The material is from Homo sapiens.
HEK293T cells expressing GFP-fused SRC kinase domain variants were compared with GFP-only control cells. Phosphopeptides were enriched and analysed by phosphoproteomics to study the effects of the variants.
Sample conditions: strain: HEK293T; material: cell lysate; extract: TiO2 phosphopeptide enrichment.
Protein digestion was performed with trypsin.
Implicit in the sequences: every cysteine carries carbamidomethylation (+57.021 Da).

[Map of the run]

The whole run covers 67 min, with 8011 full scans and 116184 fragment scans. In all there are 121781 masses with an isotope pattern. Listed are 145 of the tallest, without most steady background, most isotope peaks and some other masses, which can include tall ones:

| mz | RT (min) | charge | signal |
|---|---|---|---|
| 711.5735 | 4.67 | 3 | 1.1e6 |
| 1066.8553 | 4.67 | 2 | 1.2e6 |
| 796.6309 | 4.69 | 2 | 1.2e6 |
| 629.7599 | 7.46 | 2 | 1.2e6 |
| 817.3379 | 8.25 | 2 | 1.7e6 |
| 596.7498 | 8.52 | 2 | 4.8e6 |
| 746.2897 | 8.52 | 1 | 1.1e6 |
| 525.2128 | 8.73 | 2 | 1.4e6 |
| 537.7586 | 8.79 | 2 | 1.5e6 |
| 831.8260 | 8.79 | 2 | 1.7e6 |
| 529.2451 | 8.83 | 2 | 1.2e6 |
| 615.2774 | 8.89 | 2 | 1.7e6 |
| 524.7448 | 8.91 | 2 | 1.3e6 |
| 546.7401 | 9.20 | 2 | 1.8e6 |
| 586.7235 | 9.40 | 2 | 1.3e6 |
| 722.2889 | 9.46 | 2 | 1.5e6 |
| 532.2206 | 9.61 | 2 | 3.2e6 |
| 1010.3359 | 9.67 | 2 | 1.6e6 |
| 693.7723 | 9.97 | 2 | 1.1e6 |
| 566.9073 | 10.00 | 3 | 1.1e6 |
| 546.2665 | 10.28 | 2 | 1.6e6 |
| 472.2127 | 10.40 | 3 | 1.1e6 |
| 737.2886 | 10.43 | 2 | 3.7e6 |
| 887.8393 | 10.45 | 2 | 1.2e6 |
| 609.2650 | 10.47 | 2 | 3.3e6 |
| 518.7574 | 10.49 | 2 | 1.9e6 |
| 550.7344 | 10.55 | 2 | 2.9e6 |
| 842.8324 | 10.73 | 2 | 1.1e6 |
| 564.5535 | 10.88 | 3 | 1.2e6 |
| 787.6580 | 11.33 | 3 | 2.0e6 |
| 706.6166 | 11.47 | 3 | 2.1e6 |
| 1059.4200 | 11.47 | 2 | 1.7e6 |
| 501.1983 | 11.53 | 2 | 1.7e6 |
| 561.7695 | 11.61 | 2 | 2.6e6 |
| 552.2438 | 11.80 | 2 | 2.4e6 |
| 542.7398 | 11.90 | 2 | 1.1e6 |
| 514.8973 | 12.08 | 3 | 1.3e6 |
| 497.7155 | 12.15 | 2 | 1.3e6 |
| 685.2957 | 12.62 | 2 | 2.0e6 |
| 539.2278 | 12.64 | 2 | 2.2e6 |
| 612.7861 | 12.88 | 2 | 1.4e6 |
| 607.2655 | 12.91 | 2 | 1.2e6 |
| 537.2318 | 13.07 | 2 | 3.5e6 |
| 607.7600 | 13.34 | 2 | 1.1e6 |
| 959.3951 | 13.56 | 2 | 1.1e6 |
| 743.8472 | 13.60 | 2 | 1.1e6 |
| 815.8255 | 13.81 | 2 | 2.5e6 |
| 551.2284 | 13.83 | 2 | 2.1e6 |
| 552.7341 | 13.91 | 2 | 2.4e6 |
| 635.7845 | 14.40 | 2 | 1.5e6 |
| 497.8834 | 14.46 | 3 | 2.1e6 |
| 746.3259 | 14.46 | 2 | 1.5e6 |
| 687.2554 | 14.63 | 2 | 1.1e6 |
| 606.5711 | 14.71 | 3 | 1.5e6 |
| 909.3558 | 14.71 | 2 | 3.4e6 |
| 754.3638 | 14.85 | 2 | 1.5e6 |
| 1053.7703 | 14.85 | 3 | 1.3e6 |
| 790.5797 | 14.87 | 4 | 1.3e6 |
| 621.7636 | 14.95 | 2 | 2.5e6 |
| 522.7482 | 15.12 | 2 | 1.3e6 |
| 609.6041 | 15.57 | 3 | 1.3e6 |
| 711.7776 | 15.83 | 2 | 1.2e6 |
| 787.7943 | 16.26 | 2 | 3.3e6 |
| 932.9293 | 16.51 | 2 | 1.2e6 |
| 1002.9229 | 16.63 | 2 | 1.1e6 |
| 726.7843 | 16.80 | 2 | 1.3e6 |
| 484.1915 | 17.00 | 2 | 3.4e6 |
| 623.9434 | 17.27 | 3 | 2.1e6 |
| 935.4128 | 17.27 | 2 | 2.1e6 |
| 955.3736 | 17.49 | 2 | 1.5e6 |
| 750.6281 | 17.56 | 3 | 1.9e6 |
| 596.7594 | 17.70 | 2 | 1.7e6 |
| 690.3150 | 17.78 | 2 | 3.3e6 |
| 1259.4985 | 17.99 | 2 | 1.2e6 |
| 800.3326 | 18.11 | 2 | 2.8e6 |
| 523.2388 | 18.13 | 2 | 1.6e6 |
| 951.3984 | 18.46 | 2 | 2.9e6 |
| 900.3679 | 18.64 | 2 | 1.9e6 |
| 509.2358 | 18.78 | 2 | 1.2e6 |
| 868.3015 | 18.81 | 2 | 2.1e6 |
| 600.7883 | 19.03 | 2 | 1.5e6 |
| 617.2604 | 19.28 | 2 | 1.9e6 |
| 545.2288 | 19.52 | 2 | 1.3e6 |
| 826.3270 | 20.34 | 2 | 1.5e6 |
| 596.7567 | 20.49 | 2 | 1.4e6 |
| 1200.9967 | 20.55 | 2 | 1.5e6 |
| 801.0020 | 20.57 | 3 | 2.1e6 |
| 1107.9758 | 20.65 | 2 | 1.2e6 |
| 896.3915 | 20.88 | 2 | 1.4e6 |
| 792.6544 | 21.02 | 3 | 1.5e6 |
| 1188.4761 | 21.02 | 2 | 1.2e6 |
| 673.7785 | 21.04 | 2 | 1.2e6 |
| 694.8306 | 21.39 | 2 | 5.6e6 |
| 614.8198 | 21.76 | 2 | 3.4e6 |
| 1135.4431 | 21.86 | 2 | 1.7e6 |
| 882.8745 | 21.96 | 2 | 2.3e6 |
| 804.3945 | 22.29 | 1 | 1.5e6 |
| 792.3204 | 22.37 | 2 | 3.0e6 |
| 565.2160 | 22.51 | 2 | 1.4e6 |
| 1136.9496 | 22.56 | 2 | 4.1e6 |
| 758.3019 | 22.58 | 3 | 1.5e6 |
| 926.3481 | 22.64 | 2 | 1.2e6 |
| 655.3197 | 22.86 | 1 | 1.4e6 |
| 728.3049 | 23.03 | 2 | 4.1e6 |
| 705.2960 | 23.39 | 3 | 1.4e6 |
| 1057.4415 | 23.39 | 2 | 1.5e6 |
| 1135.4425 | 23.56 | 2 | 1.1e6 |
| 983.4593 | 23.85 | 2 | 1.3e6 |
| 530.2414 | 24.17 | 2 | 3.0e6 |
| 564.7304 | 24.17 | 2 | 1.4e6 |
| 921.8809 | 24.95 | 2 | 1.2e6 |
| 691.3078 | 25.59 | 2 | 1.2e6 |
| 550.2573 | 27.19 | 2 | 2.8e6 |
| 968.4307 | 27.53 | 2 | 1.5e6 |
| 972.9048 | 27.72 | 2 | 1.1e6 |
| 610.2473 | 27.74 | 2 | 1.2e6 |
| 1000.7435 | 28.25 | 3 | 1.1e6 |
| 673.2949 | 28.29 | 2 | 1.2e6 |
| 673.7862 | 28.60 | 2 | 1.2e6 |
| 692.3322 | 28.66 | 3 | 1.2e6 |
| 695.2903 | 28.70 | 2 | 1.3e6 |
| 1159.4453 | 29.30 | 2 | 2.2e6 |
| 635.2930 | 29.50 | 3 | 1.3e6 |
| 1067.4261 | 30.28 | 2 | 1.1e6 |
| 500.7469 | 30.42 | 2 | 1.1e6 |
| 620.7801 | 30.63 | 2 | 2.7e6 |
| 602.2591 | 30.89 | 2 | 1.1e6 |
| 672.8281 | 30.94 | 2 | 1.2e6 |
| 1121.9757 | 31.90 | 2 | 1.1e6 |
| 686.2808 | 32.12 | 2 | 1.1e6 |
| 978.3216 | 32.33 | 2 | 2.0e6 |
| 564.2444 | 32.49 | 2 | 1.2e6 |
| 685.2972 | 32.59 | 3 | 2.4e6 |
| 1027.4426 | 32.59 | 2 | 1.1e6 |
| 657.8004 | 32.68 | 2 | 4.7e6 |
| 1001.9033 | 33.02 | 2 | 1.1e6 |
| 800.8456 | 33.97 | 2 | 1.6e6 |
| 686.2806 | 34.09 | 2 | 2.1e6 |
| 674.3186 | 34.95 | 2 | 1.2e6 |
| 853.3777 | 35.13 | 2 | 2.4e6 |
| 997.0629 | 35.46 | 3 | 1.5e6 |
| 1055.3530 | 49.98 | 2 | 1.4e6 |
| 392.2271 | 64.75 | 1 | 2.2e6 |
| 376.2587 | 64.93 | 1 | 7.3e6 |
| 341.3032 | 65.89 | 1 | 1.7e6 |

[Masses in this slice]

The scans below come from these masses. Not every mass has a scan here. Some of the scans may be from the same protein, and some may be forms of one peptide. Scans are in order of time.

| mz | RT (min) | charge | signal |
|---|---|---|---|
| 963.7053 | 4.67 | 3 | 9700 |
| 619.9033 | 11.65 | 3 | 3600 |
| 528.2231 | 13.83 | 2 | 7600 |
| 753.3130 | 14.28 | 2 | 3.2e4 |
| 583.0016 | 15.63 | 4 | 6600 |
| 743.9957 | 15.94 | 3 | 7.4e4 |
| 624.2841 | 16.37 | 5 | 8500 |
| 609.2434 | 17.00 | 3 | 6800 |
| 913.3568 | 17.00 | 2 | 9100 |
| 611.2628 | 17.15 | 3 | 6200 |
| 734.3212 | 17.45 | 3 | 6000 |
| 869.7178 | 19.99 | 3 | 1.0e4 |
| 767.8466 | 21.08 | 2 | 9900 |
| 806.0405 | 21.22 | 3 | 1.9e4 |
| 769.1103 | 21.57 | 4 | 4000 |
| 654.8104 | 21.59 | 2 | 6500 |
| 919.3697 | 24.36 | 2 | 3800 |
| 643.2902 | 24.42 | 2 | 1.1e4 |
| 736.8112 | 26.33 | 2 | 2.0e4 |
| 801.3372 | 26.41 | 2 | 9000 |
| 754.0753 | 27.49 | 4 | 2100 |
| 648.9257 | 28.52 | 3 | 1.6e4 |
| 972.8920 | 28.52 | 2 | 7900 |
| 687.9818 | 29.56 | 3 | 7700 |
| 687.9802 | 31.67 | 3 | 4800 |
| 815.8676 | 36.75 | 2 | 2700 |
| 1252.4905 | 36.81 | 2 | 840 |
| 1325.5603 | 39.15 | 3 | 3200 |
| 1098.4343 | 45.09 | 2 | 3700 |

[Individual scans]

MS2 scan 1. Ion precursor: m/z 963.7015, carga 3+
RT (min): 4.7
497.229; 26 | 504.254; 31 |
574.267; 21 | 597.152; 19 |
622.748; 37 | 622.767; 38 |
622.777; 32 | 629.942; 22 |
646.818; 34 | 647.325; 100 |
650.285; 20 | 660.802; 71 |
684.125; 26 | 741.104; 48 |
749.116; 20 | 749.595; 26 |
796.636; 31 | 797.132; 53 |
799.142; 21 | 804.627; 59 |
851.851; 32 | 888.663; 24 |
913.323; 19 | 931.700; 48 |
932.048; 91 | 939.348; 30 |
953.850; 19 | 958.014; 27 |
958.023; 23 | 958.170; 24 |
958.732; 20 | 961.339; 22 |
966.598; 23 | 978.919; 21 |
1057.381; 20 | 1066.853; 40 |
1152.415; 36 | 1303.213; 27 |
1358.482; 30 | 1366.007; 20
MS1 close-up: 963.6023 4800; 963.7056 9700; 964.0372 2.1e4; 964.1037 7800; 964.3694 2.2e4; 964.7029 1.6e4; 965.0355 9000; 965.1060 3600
Labelled peaks:
504.254,y5
1057.381,y21-NH3(2+)
958.023,p-NH3(3+)
Assignment: GSGGGQGSNGQGSSSHSSGGNQCS[Phospho]GEGQGSR, 55%

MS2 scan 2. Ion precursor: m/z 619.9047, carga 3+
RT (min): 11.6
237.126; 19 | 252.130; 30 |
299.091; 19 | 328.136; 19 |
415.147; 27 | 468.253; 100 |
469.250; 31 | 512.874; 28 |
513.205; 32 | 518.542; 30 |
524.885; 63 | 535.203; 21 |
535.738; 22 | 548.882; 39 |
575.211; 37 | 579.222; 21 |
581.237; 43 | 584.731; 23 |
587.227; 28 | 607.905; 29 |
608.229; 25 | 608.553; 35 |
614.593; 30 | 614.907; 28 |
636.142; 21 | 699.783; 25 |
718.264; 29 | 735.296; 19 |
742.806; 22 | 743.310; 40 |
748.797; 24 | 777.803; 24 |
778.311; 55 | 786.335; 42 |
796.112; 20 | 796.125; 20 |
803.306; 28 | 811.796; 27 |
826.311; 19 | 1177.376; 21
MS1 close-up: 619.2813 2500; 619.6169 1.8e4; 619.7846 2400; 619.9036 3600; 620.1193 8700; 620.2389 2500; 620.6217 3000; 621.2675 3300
Labelled peaks:
468.253,y4
535.738,y9(2+)
584.731,y10-NH3(2+)
699.783,y12-NH3(2+)
742.806,y13-H3PO4(2+)
786.335,y14-H3PO4(2+)
826.311,y14-H2O(2+)
743.310,y13-H3PO4(2+)+i
Assignment: STSS[Phospho]ETDCNDNVPSHK, 60%; or STSSET[Phospho]DCNDNVPSHK, 25%
The site of the modification is ambiguous.

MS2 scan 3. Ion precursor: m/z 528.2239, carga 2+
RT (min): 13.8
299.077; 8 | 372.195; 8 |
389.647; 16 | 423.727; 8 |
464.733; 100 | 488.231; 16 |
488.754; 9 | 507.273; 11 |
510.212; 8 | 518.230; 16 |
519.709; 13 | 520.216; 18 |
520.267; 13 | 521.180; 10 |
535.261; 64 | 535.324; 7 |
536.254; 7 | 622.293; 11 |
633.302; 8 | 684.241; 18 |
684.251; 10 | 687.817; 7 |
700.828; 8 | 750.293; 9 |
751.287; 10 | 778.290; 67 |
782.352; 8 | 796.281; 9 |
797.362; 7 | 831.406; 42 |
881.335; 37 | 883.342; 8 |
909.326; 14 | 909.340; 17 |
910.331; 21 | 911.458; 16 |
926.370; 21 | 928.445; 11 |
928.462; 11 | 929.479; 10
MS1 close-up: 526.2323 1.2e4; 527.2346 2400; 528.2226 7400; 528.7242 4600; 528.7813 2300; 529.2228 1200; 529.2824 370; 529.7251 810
Labelled peaks:
521.180,y3 +Y[Phospho]MK
684.251,y4 +Y
372.195,b3 +RSQ
535.261,b4 +Y
778.290,b5 +Y[Phospho]
389.647,b5(2+)
909.326,b6 +M
881.335,y6-H2O
518.230,b4-NH3
750.293,a5
519.709,p-NH3(2+)
Assignment: RSQYY[Phospho]MK, 98%

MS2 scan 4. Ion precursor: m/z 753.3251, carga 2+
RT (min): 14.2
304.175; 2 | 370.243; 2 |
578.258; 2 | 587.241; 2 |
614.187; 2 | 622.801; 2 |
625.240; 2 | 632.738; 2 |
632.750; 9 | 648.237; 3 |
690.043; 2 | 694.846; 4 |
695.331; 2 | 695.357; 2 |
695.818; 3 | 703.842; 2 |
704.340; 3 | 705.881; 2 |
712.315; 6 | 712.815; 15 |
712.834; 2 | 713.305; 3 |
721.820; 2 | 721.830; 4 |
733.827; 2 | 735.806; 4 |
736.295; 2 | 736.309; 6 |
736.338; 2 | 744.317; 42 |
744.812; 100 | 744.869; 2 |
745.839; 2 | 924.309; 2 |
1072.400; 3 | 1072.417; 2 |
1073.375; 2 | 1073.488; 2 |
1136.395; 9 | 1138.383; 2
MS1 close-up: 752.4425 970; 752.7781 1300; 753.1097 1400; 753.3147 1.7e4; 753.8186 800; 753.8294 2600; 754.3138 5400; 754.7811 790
Labelled peaks:
648.237,y4
924.309,y6 +M[Oxidation]E
1136.395,y8 +PD
632.750,y9(2+) +K
370.243,b3 +QIK
1072.400,y8-CH4SO
744.317,p-H2O(2+)
744.812,p-NH3(2+)
Assignment: QIKPDM[Oxidation]ETY[Phospho]ER, 85%

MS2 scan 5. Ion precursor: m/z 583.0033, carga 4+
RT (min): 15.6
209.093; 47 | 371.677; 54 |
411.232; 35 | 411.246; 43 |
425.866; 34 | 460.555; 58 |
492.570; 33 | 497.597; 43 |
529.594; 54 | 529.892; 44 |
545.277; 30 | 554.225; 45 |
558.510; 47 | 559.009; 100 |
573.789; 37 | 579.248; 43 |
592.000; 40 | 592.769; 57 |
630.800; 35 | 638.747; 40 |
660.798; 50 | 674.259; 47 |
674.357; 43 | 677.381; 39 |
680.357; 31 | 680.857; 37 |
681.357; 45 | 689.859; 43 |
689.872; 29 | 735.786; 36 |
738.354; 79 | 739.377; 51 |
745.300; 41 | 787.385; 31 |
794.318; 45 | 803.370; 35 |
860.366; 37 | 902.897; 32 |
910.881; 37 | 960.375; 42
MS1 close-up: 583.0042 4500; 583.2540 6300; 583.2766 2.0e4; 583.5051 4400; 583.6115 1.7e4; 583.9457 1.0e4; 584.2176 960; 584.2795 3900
Labelled peaks:
411.246,y3 +HVR
371.677,y6(2+) +DDT
794.318,b13(2+)
529.892,b13(3+)
630.800,b11-H3PO4(2+)
860.366,b15-H3PO4(2+)
910.881,b16-H3PO4(2+)
558.510,p-H3PO4(4+)
Assignment: VPRPPEREDS[Phospho]DNDDDTHVR, 60%

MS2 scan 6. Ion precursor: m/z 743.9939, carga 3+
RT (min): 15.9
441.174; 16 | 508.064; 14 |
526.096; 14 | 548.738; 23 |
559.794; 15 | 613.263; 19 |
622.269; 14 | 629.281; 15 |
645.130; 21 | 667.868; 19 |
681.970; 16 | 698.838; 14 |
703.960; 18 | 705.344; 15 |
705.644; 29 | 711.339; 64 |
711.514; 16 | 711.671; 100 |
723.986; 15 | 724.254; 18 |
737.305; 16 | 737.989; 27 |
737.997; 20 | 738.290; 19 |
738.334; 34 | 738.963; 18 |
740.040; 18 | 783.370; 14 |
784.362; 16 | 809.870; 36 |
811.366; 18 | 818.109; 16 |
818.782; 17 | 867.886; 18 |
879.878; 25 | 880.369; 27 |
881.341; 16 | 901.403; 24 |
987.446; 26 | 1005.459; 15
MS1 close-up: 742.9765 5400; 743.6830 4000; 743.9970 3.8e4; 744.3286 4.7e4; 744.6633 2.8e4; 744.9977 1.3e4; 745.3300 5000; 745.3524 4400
Labelled peaks:
881.341,y9
441.174,y9(2+)
548.738,y11(2+) +SK
622.269,y12(2+) +F
681.970,y21(3+)
987.446,b11
809.870,b17(2+)
783.370,y9-H3PO4
613.263,y12-H2O(2+)
901.403,b20-H3PO4(2+)
711.339,p-H3PO4(3+)
737.989,p-H2O(3+)
711.671,p-H3PO4(3+)+i
Assignment: DAASKPSGEGSFSKPGDGGS[Phospho]PSK, 60%; or DAASKPSGEGSFSKPGDGGSPS[Phospho]K, 10%
The site of the modification is ambiguous.

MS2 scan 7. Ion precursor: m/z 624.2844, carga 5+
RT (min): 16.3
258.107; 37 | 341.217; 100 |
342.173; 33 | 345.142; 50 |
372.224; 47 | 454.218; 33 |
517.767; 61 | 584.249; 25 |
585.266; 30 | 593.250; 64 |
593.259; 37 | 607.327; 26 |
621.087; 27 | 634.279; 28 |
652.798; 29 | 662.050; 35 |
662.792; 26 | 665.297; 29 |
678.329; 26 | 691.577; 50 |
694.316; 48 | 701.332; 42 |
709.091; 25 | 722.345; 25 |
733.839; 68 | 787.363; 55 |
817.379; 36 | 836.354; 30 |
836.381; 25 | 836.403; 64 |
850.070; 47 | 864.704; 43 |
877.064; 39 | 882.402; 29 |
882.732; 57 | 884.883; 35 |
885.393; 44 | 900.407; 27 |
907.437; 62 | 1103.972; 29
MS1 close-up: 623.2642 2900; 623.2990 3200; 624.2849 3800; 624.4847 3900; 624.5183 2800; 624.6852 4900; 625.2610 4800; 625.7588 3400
Labelled peaks:
341.217,y3 +PPK
607.327,y5 +HE
722.345,y6 +D
517.767,y9(2+) +KPS
836.354,y16(2+)
884.883,y17(2+) +P
882.402,y26(3+)
258.107,b3 +DAA
345.142,b4 +S
900.407,b10
701.332,y14-H3PO4(2+)
787.363,y16-H3PO4(2+)
882.732,y26(3+)+i
Assignment: DAASKPSGEGSFSKPGDGGS[Phospho]PSKPSDHEPPK, 65%; or DAASKPSGEGSFSKPGDGGSPS[Phospho]KPSDHEPPK, 20%
The site of the modification is ambiguous.

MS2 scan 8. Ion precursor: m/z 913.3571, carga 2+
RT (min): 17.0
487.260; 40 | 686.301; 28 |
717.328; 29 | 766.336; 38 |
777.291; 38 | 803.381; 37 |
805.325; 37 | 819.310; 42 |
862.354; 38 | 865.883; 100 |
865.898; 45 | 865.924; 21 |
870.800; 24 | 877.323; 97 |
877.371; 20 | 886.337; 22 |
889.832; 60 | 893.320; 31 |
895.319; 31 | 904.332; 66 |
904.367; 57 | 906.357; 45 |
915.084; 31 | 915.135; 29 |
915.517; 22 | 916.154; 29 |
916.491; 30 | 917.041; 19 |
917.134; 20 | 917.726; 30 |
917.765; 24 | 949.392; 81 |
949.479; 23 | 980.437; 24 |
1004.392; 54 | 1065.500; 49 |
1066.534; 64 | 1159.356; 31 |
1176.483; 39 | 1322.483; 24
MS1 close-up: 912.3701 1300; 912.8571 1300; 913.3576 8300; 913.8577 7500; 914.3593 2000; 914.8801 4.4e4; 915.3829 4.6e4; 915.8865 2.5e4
Labelled peaks:
805.325,y6
862.354,y7 +G
949.392,y8 +S
1322.483,y11 +EED
819.310,y13(2+) +WE
877.323,b7
904.367,p-H2O(2+)
Assignment: STWEEEDSGY[Phospho]GSSRR, 70%; or STWEEEDSGYGS[Phospho]SRR, 10%; or STWEEEDSGYGSS[Phospho]RR, 10%
The site of the modification is ambiguous.

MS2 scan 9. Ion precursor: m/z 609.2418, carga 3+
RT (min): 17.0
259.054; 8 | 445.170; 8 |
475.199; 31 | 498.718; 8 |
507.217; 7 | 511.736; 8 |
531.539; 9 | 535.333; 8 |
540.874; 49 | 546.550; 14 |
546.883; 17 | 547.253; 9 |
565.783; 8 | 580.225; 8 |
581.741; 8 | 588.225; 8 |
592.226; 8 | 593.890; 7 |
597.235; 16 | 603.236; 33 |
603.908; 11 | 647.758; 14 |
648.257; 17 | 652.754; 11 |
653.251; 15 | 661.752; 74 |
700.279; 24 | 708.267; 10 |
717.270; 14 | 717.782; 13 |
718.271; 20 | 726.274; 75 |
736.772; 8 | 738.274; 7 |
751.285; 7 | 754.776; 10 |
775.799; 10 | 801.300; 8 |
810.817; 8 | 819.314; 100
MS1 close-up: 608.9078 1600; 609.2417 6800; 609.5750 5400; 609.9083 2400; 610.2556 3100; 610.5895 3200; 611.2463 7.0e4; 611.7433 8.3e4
Labelled peaks:
475.199,y8(2+)
597.235,y10(2+) +ED
661.752,y11(2+) +E
726.274,y12(2+) +E
819.314,y13(2+) +W
580.225,y14(3+) +T
588.225,y10-H2O(2+)
652.754,y11-H2O(2+)
717.270,y12-H2O(2+)
603.236,p-H2O(3+)
445.170,int. WEE
653.251,y11-H2O(2+)+i
Assignment: STWEEEDSGY[Phospho]GSSRR, 90%

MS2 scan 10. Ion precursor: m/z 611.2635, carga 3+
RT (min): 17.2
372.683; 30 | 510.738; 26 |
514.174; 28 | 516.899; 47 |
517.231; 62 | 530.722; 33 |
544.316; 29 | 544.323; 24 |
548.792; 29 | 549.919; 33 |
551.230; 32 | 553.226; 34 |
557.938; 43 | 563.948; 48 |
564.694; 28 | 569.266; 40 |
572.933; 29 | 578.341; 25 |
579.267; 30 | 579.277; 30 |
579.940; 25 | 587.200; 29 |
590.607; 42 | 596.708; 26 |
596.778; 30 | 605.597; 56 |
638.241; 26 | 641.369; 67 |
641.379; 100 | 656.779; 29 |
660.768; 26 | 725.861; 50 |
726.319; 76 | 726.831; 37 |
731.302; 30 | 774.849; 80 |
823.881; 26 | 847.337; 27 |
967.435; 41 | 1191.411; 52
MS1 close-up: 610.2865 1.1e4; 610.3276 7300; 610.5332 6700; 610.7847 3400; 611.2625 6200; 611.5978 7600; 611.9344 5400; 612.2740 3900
Labelled peaks:
544.323,y5
641.369,y6 +P
847.337,b7
1191.411,b9 +Y[Phospho]T
967.435,y8-H2O
587.200,b9-H2O(2+)
605.597,p-NH3(3+)
Assignment: KEEEDESY[Phospho]TPVQAAR, 50%

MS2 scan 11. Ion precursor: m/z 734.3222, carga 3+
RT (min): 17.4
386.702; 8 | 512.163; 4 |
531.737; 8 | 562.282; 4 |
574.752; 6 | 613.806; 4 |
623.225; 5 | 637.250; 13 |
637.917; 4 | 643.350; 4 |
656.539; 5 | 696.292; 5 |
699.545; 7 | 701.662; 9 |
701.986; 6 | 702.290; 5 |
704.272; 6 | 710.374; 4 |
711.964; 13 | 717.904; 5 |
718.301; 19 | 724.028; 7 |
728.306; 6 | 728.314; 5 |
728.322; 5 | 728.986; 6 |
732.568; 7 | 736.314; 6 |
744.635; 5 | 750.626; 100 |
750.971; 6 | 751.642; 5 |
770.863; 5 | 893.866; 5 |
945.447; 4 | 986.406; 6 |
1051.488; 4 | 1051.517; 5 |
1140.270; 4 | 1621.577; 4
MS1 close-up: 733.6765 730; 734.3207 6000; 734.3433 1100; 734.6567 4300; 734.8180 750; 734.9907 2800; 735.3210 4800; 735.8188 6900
Labelled peaks: -
Assignment: no confident match

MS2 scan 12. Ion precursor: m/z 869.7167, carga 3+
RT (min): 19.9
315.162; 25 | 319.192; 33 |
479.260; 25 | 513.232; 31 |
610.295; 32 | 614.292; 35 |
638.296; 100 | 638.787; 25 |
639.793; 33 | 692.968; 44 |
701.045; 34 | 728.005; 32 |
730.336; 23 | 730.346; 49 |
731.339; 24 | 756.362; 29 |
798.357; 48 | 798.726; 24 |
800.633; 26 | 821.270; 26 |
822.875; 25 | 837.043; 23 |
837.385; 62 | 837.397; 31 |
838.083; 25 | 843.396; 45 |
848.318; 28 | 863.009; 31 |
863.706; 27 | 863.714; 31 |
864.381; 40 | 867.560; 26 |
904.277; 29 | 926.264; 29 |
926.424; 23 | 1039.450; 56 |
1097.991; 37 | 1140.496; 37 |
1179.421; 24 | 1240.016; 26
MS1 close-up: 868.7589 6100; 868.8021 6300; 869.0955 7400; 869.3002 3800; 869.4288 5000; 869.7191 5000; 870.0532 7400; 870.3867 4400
Labelled peaks:
319.192,y5(2+)
638.296,y10(2+)
730.336,y12(2+) +PS
756.362,b7
513.232,b5-H2O
837.043,p-H3PO4(3+)
863.714,p-H2O(3+)
Assignment: DTLSNPQS[Phospho]PQPSPY[Phospho]NSPKPQHK, 20%; or DTLSNPQSPQPS[Phospho]PY[Phospho]NSPKPQHK, 10%; or DTLS[Phospho]NPQSPQPSPY[Phospho]NSPKPQHK, 10%; or DTLSNPQS[Phospho]PQPSPYNS[Phospho]PKPQHK, 5%
The site of the modification is ambiguous.

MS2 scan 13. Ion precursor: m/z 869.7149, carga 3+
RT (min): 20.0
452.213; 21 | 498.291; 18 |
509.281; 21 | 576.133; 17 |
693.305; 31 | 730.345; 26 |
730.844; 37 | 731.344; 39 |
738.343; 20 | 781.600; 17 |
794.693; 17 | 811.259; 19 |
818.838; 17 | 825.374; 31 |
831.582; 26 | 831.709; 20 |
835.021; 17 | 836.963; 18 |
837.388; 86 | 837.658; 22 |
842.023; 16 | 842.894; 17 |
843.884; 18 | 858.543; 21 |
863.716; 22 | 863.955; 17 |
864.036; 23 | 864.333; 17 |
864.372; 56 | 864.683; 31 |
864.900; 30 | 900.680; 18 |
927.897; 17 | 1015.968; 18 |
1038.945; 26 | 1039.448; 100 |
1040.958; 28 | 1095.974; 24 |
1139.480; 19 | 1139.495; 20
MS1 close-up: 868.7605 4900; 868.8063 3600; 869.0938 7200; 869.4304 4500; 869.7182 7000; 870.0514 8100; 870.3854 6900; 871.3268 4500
Labelled peaks:
509.281,y4
730.345,y12(2+)
842.894,y14(2+) +PQ
1038.945,y17(2+) +PQS[Phospho]
1095.974,y18(2+) +N
1139.495,y19(2+) +S
738.343,b7-H2O
825.374,b8-H3PO4
863.716,p-H2O(3+)
864.036,p-NH3(3+)
730.844,y12(2+)+i
731.344,y12(2+)+2i
864.372,p-NH3(3+)+i
Assignment: DTLSNPQS[Phospho]PQPSPYNS[Phospho]PKPQHK, 35%; or DTLSNPQS[Phospho]PQPSPY[Phospho]NSPKPQHK, 25%; or DTLSNPQS[Phospho]PQPS[Phospho]PYNSPKPQHK, 20%
The site of the modification is ambiguous.

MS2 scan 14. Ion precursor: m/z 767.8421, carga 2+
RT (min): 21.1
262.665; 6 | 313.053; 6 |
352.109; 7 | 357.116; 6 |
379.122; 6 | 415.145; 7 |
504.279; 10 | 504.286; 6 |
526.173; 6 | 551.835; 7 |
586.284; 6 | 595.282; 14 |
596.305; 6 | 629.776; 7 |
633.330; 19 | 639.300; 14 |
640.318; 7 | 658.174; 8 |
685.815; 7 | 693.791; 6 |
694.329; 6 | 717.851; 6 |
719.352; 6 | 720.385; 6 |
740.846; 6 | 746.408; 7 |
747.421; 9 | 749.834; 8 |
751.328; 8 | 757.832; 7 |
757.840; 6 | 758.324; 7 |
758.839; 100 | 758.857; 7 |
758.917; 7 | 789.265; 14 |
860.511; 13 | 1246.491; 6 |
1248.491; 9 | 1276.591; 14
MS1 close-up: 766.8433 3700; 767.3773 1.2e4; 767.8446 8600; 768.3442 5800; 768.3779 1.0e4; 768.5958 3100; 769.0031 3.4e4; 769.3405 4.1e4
Labelled peaks:
504.286,y4
633.330,y5 +E
746.408,y6 +L
595.282,y9(2+) +SY[Phospho]I
1276.591,y10 +S
789.265,b6
586.284,y9-H2O(2+)
415.145,b4-H2O
658.174,b5-H2O
758.839,p-H2O(2+)
357.116,int. Y[Phospho]I
Assignment: EESSY[Phospho]ILESNRK, 90%

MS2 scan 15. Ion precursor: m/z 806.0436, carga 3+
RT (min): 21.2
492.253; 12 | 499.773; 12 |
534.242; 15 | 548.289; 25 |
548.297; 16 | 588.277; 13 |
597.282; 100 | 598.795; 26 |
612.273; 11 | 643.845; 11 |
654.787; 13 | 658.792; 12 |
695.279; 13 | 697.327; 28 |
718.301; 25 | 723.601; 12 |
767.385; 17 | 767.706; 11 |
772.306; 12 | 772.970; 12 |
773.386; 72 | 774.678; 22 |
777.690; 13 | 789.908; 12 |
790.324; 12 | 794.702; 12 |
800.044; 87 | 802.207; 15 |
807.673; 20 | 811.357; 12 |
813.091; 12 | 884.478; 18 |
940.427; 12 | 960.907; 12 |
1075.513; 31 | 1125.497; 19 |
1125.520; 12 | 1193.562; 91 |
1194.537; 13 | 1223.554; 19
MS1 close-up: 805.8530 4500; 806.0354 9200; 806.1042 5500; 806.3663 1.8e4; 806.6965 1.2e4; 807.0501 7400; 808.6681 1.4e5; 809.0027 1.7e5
Labelled peaks:
697.327,y6
1193.562,y11
597.282,y11(2+)
1075.513,y22(2+)
534.242,b11(2+)
1223.554,b13 +GV
884.478,y9-H3PO4
499.773,y10-H3PO4(2+)
548.297,y11-H3PO4(2+)
588.277,y11-H2O(2+)
773.386,p-H3PO4(3+)
800.044,p-H2O(3+)
Assignment: EHASIDAQSGAGVPNPSTSAS[Phospho]PKK, 70%; or EHASIDAQSGAGVPNPSTS[Phospho]ASPKK, 15%
The site of the modification is ambiguous.

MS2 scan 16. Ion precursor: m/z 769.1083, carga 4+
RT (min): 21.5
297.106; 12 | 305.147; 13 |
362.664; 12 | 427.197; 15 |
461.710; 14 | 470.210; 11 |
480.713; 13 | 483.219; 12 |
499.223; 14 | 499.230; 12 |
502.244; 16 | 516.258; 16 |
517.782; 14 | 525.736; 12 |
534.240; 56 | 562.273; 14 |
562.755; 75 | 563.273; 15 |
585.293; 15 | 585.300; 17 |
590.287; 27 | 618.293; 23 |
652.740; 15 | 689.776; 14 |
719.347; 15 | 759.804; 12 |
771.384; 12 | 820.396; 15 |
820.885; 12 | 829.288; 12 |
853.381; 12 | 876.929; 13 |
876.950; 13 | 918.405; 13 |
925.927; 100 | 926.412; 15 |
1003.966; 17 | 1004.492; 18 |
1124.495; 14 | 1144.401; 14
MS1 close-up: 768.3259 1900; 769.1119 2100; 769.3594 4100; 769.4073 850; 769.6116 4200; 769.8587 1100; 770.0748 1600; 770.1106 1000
Labelled peaks:
925.927,y17(2+)
1003.966,y19(2+) +GV
362.664,b7(2+)
470.210,b9(2+) +QS
534.240,b11(2+) +GA
1124.495,b12 +G
562.755,b12(2+)
585.300,y11-H3PO4(2+)
771.384,y15-H3PO4(2+)
876.929,y17-H3PO4(2+)
525.736,b11-NH3(2+)
Assignment: EHASIDAQSGAGVPNPSTSAS[Phospho]PKKS[Phospho]PPPAK, 45%

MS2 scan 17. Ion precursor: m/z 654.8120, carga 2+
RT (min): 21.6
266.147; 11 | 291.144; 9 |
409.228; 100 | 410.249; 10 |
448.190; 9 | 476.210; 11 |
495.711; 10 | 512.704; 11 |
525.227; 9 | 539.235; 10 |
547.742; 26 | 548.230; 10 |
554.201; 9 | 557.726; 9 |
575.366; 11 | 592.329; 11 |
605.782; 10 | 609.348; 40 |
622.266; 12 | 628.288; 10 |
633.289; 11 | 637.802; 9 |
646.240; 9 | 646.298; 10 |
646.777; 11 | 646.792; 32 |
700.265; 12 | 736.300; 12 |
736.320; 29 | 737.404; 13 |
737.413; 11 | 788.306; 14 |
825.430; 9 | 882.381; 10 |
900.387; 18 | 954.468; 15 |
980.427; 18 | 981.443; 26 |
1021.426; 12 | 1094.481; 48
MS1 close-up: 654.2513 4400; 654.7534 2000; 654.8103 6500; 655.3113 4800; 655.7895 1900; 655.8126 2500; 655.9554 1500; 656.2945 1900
Labelled peaks:
409.228,y3 +PHR
609.348,y5 +SL
737.404,y6 +Q
980.427,y7 +Y[Phospho]
1094.481,y8 +N
547.742,y8(2+)
700.265,b5
900.387,b7 +SL
592.329,y5-NH3
539.235,y8-NH3(2+)
554.201,b4-H2O
882.381,b7-H2O
646.298,p-NH3(2+)
Assignment: TLNY[Phospho]QSLPHR, 99%

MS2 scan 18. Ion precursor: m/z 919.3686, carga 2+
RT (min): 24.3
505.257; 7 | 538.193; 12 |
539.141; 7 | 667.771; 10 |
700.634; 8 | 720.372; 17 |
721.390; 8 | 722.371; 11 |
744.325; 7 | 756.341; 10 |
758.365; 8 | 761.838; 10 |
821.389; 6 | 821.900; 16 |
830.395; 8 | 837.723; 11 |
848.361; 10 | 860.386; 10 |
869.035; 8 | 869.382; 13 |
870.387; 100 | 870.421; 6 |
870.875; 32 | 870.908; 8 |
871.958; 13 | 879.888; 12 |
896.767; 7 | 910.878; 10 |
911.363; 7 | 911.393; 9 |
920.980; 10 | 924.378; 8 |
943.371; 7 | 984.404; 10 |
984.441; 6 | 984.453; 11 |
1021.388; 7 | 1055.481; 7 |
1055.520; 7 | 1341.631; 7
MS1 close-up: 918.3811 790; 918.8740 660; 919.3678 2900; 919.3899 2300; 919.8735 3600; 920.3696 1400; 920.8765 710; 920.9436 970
Labelled peaks:
720.372,y6
984.404,y8 +PS[Phospho]
756.341,b6-H3PO4
870.387,p-H3PO4(2+)
Assignment: RSQWES[Phospho]PS[Phospho]PTPSYR, 45%; or RS[Phospho]QWESPS[Phospho]PTPSYR, 5%
The site of the modification is ambiguous.

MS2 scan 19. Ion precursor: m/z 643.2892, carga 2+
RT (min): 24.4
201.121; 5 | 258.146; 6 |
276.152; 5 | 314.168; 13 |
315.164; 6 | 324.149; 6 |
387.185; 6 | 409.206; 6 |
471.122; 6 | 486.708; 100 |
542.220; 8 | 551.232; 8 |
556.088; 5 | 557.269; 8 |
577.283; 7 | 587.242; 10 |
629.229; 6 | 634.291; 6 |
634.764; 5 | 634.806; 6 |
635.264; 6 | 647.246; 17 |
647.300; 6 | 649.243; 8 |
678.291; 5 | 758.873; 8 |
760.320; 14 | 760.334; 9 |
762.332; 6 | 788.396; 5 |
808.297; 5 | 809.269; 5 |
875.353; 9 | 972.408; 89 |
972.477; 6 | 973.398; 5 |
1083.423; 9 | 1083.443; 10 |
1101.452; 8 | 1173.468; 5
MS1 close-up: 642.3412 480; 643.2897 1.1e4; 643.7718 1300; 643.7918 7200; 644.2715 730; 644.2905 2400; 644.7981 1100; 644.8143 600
Labelled peaks:
276.152,y2 +EK
647.246,y4 +Y[Phospho]Q
760.334,y5 +I
875.353,y6 +D
972.408,y7 +P
486.708,y7(2+)
1101.452,y8 +E
551.232,y8(2+)
314.168,b3 +LAE
258.146,y2-H2O
387.185,y3-NH3
629.229,y4-H2O
1083.443,y8-H2O
542.220,y8-H2O(2+)
634.291,p-H2O(2+)
634.764,p-NH3(2+)
635.264,p-NH3(2+)+i
Assignment: LAEPDIY[Phospho]QEK, 99%

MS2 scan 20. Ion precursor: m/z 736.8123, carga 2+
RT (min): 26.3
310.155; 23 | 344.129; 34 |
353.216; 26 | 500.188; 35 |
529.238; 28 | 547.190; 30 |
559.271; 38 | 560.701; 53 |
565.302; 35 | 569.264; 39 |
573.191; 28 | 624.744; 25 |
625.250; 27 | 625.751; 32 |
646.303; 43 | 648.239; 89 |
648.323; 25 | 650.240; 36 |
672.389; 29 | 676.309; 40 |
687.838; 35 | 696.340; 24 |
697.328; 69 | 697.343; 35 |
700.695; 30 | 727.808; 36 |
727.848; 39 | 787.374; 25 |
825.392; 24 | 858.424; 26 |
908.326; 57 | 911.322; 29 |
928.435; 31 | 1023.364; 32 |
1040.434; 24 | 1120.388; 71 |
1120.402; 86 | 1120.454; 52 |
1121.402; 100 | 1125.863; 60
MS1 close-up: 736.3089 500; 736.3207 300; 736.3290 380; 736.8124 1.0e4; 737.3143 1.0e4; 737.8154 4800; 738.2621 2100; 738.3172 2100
Labelled peaks:
547.190,y3 +Y[Phospho]ER
648.239,y4 +T
908.326,y6 +ME
1023.364,y7 +D
1120.402,y8 +P
560.701,y8(2+)
624.744,y9(2+) +K
353.216,b3 +[Gln->pyro-Glu]-QIK
565.302,b5 +PD
696.340,b6 +M
825.392,b7 +E
727.808,p-H2O(2+)
344.129,int. PDM
625.250,y9(2+)+i
625.751,y9(2+)+2i
1121.402,y8+i
Assignment: [Gln->pyro-Glu]-QIKPDMETY[Phospho]ER, 99%

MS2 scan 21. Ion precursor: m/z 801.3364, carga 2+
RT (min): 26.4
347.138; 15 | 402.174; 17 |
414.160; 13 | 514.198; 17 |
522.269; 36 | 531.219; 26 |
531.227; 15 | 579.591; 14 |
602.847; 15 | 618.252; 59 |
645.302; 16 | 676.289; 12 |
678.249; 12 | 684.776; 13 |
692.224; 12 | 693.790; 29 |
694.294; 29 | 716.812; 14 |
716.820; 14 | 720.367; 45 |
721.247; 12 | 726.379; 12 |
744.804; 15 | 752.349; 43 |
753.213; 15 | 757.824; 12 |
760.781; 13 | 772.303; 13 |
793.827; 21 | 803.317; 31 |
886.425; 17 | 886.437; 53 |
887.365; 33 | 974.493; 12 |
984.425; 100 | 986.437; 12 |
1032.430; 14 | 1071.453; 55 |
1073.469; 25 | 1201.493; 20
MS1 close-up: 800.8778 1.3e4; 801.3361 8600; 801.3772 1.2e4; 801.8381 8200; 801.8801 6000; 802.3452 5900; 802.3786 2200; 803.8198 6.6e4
Labelled peaks:
522.269,y4
720.367,y6 +PT
887.365,y7 +S[Phospho]
984.425,y8 +P
1071.453,y9 +S
693.790,y11(2+) +WE
757.824,y12(2+) +Q
402.174,b3 +SQW
531.219,b4 +E
618.252,b5 +S
886.437,y8-H3PO4
684.776,y11-H2O(2+)
514.198,b4-NH3
752.349,p-H3PO4(2+)
694.294,y11(2+)+i
Assignment: SQWESPS[Phospho]PTPSYR, 99%

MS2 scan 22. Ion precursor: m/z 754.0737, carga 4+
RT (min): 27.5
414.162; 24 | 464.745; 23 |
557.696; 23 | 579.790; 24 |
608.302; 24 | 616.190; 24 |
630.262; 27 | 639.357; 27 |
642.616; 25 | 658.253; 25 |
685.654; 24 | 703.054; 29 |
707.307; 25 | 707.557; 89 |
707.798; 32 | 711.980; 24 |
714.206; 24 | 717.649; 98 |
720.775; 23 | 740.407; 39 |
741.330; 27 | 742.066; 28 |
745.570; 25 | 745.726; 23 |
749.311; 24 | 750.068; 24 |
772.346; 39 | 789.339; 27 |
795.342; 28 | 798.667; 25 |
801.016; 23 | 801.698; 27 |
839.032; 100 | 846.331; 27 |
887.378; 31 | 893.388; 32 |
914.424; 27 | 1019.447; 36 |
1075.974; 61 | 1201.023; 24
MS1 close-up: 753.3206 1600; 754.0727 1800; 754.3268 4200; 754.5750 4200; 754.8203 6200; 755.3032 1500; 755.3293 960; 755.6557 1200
Labelled peaks:
639.357,y5
740.407,y6 +T
464.745,y8(2+) +TS
579.790,y10(2+) +TE
608.302,y11(2+) +G
749.311,y13(2+) +S[Phospho]D
642.616,y17(3+)
1075.974,y19(2+) +PQ
717.649,y19(3+)
1201.023,y21(2+) +SY
801.016,y21(3+)
839.032,y22(3+) +N
893.388,y23(3+) +Y
914.424,y17-H3PO4(2+)
Assignment: GMFYNSYPQQDGKS[Phospho]DGTETSTNLHQK, 80%

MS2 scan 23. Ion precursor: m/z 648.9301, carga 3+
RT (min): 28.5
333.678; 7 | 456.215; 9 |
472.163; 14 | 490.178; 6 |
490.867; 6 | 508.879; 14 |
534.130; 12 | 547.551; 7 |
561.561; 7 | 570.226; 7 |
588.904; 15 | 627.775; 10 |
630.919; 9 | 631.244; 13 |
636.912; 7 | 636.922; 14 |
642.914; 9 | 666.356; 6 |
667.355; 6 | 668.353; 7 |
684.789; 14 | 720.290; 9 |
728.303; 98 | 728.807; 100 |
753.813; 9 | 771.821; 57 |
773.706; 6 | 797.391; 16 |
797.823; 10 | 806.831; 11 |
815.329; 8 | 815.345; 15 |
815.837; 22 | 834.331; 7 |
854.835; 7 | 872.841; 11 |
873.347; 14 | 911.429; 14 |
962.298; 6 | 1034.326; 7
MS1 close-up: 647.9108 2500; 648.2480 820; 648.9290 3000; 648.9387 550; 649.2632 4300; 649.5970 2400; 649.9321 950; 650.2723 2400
Labelled peaks:
666.356,y5
333.678,y5(2+)
797.391,y6 +M
911.429,y7 +N
456.215,y7(2+)
684.789,y10(2+) +DY[Phospho]V
728.303,y11(2+) +S
771.821,y12(2+) +S
815.329,y13(2+) +S
872.841,y14(2+) +D
490.178,b5
1034.326,b9
806.831,y13-NH3(2+)
472.163,b5-H2O
642.914,p-H2O(3+)
728.807,y11(2+)+i
873.347,y14(2+)+i
Assignment: EADSSSDY[Phospho]VNMDFTKR, 99%

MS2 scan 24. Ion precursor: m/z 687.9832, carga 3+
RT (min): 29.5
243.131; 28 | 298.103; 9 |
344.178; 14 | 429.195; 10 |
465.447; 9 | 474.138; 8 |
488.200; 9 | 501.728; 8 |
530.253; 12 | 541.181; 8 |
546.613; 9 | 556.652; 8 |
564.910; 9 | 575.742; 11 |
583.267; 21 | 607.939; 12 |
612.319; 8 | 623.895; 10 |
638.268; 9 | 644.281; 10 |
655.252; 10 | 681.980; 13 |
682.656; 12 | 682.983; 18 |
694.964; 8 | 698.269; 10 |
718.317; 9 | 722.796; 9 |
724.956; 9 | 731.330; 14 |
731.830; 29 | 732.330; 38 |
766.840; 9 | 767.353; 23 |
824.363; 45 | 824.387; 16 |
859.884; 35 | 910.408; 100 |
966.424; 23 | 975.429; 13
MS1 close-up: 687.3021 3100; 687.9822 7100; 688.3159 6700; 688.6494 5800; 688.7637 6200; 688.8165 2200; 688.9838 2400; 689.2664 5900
Labelled peaks:
731.330,y11(2+)
766.840,y12(2+) +A
824.363,y13(2+) +D
859.884,y14(2+) +A
910.408,y15(2+) +T
243.131,b2 +LE
344.178,b3 +T
530.253,b5 +AD
638.268,y9-H2O(2+)
966.424,y16-NH3(2+)
583.267,b6-H2O
681.980,p-H2O(3+)
Assignment: LETADAPARLEY[Phospho]YENAR, 45%; or LETADAPARLEYY[Phospho]ENAR, 45%
The site of the modification is ambiguous.

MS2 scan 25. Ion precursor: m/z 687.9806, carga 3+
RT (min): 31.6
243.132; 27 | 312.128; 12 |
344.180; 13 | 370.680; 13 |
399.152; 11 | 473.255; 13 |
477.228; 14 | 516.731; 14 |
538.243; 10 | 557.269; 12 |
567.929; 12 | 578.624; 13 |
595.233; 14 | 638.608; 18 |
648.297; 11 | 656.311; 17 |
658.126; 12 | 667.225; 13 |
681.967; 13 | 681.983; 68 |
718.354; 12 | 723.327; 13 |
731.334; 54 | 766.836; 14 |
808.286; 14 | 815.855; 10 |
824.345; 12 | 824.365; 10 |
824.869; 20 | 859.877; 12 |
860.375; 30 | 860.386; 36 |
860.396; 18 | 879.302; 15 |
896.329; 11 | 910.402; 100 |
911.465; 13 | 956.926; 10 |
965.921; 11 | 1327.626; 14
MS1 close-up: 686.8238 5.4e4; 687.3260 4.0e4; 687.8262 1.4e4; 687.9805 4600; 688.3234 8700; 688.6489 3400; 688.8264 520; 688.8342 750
Labelled peaks:
731.334,y11(2+)
766.836,y12(2+) +A
824.365,y13(2+) +D
859.877,y14(2+) +A
910.402,y15(2+) +T
243.132,b2 +LE
344.180,b3 +T
815.855,y13-NH3(2+)
965.921,y16-H2O(2+)
681.983,p-H2O(3+)
824.869,y13(2+)+i
Assignment: LETADAPARLEY[Phospho]YENAR, 45%; or LETADAPARLEYY[Phospho]ENAR, 45%
The site of the modification is ambiguous.

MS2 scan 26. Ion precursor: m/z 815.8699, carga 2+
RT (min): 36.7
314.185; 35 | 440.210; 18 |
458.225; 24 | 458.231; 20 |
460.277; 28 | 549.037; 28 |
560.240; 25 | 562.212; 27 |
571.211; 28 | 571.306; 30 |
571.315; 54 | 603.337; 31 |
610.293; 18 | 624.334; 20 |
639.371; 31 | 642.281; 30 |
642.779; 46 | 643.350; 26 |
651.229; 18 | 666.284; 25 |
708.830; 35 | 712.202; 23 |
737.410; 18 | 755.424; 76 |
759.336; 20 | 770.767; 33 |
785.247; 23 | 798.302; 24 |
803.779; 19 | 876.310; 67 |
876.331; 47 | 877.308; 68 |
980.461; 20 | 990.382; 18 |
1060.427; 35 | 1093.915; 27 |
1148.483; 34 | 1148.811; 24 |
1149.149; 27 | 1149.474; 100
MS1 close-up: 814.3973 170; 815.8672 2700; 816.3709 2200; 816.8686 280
Labelled peaks:
876.310,y7
1060.427,y9 +AL
458.225,b4
571.306,b5 +I
755.424,b7 +AL
642.281,y11-H2O(2+)
642.779,y11-NH3(2+)
440.210,b4-H2O
624.334,b6-H2O
737.410,b7-H2O
877.308,y7+i
Assignment: TDIQIALPSGCY[Phospho]GR, 55%

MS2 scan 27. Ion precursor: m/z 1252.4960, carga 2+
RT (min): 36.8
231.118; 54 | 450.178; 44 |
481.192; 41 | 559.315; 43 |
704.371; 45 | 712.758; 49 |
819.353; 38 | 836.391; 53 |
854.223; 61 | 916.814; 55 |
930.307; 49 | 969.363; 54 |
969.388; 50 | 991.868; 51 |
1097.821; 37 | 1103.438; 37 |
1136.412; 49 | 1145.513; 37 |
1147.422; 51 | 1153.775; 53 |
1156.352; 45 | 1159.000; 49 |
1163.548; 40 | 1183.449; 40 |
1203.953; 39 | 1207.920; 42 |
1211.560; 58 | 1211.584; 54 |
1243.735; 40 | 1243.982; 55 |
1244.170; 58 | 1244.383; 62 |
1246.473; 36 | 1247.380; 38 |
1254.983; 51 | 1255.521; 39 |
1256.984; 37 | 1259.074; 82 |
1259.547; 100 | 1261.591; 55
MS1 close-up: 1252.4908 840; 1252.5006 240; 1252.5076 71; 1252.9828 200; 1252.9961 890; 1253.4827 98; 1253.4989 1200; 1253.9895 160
Labelled peaks:
450.178,y3 +CDR
836.391,b7
1163.548,b10 +PET
712.758,y11-H2O(2+)
1136.412,y18-H2O(2+)
1145.513,b10-H2O
1243.982,p-NH3(2+)
Assignment: TIMVNYNPETVSTDY[Phospho]DMCDR, 35%; or TIMVNYNPETVS[Phospho]TDYDMCDR, 15%; or TIMVNYNPETVST[Phospho]DYDMCDR, 5%
The site of the modification is ambiguous.

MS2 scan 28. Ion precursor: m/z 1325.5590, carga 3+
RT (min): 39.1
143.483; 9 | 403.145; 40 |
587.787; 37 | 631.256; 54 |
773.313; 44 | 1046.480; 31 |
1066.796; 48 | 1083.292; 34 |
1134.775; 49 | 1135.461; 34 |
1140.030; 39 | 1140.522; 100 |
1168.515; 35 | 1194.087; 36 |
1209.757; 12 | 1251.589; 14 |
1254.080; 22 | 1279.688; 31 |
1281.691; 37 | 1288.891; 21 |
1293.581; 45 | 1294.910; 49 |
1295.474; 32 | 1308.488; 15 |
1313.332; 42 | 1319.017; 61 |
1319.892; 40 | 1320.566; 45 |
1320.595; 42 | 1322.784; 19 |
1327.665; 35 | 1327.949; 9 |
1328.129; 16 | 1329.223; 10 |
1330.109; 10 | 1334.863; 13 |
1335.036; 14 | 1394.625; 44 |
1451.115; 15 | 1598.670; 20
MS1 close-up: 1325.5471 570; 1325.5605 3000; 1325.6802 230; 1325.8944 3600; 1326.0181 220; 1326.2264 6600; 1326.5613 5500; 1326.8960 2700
Labelled peaks:
1046.480,y9
587.787,y10(2+) +K
1293.581,y22(2+)
1451.115,y25(2+) +DSL
403.145,b4
631.256,b6 +VE
1598.670,b15-H2O
1319.892,p-NH3(3+)
Assignment: DAESVECPDADSLNIPDVDEEGY[Phospho]SIKPETNQNDTK, 40%; or DAESVECPDADS[Phospho]LNIPDVDEEGYSIKPETNQNDTK, 20%
The site of the modification is ambiguous.

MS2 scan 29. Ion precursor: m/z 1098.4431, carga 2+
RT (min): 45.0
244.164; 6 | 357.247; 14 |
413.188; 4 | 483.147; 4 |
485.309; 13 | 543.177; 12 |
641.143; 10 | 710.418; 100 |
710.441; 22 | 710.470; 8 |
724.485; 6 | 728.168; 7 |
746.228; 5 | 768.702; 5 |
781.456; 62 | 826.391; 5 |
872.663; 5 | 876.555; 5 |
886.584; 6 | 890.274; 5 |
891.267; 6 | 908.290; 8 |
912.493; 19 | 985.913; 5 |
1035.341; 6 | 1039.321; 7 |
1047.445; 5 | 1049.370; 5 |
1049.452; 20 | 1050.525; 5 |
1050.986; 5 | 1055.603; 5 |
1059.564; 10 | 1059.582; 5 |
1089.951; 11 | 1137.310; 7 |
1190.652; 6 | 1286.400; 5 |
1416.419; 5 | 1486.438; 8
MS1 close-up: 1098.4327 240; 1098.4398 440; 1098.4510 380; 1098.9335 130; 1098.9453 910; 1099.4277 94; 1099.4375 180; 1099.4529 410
Labelled peaks:
244.164,y2 +PK
357.247,y3 +I
485.309,y5 +GA
710.418,y8 +PGA
781.456,y9 +A
912.493,y10 +M
1059.564,y11 +F
641.143,b5
728.168,b6 +S
1137.310,b9 +DYM
1486.438,b12 +FMA
543.177,b5-H3PO4
908.290,b8-H3PO4
1039.321,b9-H3PO4
1049.452,p-H3PO4(2+)
Assignment: DNDS[Phospho]ESDYMFMAPGAGAIPK, 90%; or DNDSES[Phospho]DYMFMAPGAGAIPK, 5%
The site of the modification is ambiguous.

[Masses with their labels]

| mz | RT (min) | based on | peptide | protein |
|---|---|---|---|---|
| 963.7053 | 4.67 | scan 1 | GSGGGQGSNGQGSSSHSSGGNQCS[Phospho]GEGQGSR (uncertain) | IRS4, if the peptide is right |
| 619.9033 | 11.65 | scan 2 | STSS[Phospho]ETDCNDNVPSHK (site uncertain) | GAB1 |
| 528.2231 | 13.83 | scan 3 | RSQYY[Phospho]MK | NCBP3 |
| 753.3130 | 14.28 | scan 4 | QIKPDM[Oxidation]ETY[Phospho]ER | SYF2 |
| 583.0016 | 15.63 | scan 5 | VPRPPEREDS[Phospho]DNDDDTHVR (uncertain) | IRS4, if the peptide is right |
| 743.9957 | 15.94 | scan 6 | DAASKPSGEGSFSKPGDGGS[Phospho]PSK (uncertain) | IRS4, if the peptide is right |
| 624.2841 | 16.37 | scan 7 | DAASKPSGEGSFSKPGDGGS[Phospho]PSKPSDHEPPK (site uncertain) | IRS4 |
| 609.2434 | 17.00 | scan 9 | STWEEEDSGY[Phospho]GSSRR | DHX38 |
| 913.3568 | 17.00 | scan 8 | STWEEEDSGY[Phospho]GSSRR (site uncertain) | DHX38 |
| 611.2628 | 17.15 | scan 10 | KEEEDESY[Phospho]TPVQAAR (uncertain) | ZNF445, if the peptide is right |
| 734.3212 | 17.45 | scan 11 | unknown | - |
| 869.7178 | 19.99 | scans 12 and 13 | DTLSNPQS[Phospho]PQPSPYNS[Phospho]PKPQHK (site uncertain) | NEDD4L |
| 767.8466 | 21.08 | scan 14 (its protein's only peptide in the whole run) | EESSY[Phospho]ILESNRK | RUFY3 (rests on one peptide) |
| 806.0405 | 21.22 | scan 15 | EHASIDAQSGAGVPNPSTSAS[Phospho]PKK (site uncertain) | SIRT2 |
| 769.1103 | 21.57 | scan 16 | EHASIDAQSGAGVPNPSTSAS[Phospho]PKKS[Phospho]PPPAK (only a guess) | SIRT2, if the peptide is right |
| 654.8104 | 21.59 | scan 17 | TLNY[Phospho]QSLPHR | USP54 |
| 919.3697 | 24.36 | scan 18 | RSQWES[Phospho]PS[Phospho]PTPSYR (only a guess) | DHX38, if the peptide is right |
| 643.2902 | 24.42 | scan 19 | LAEPDIY[Phospho]QEK | USP54 |
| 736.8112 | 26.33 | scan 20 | [Gln->pyro-Glu]-QIKPDMETY[Phospho]ER | SYF2 |
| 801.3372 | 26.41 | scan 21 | SQWESPS[Phospho]PTPSYR | DHX38 |
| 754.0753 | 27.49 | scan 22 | GMFYNSYPQQDGKS[Phospho]DGTETSTNLHQK (uncertain) | PREP, if the peptide is right |
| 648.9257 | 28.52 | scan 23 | EADSSSDY[Phospho]VNMDFTKR | IRS4 |
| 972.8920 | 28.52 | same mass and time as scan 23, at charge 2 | EADSSSDY[Phospho]VNMDFTKR | IRS4 |
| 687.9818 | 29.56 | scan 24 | LETADAPARLEY[Phospho]YENAR (site uncertain) | IRS4 |
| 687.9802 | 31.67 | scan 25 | LETADAPARLEY[Phospho]YENAR (site uncertain) | IRS4 |
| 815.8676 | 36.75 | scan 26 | TDIQIALPSGCY[Phospho]GR (uncertain) | DUT (or a close relative), if the peptide is right |
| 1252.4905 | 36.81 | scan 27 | TIMVNYNPETVSTDY[Phospho]DMCDR (only a guess) | CAD, if the peptide is right |
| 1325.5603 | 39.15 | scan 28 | DAESVECPDADSLNIPDVDEEGY[Phospho]SIKPETNQNDTK (only a guess) | FCHO2, if the peptide is right |
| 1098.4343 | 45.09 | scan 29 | DNDS[Phospho]ESDYMFMAPGAGAIPK (site uncertain) | IRS4 |

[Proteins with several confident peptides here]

- Scans 7, 23, 24, 25 and 29: 4 peptides of Insulin receptor substrate 4 (IRS4, O14654). These scans cover residues 100-116, 772-791, 853-883 and 914-929 of its 1257 residues. Scans 1, 5 and 6 may belong here too.
- Scans 8, 9 and 21: 2 peptides of Pre-mRNA-splicing factor ATP-dependent RNA helicase PRP16 (DHX38, Q92620). These scans cover residues 213-240 of its 1227 residues. Scan 18 may belong here too.
- Scans 17 and 19: 2 peptides of Ubiquitin carboxyl-terminal hydrolase 54 (USP54, Q70EL1). These scans cover residues 1227-1236 and 1526-1535 of its 1684 residues.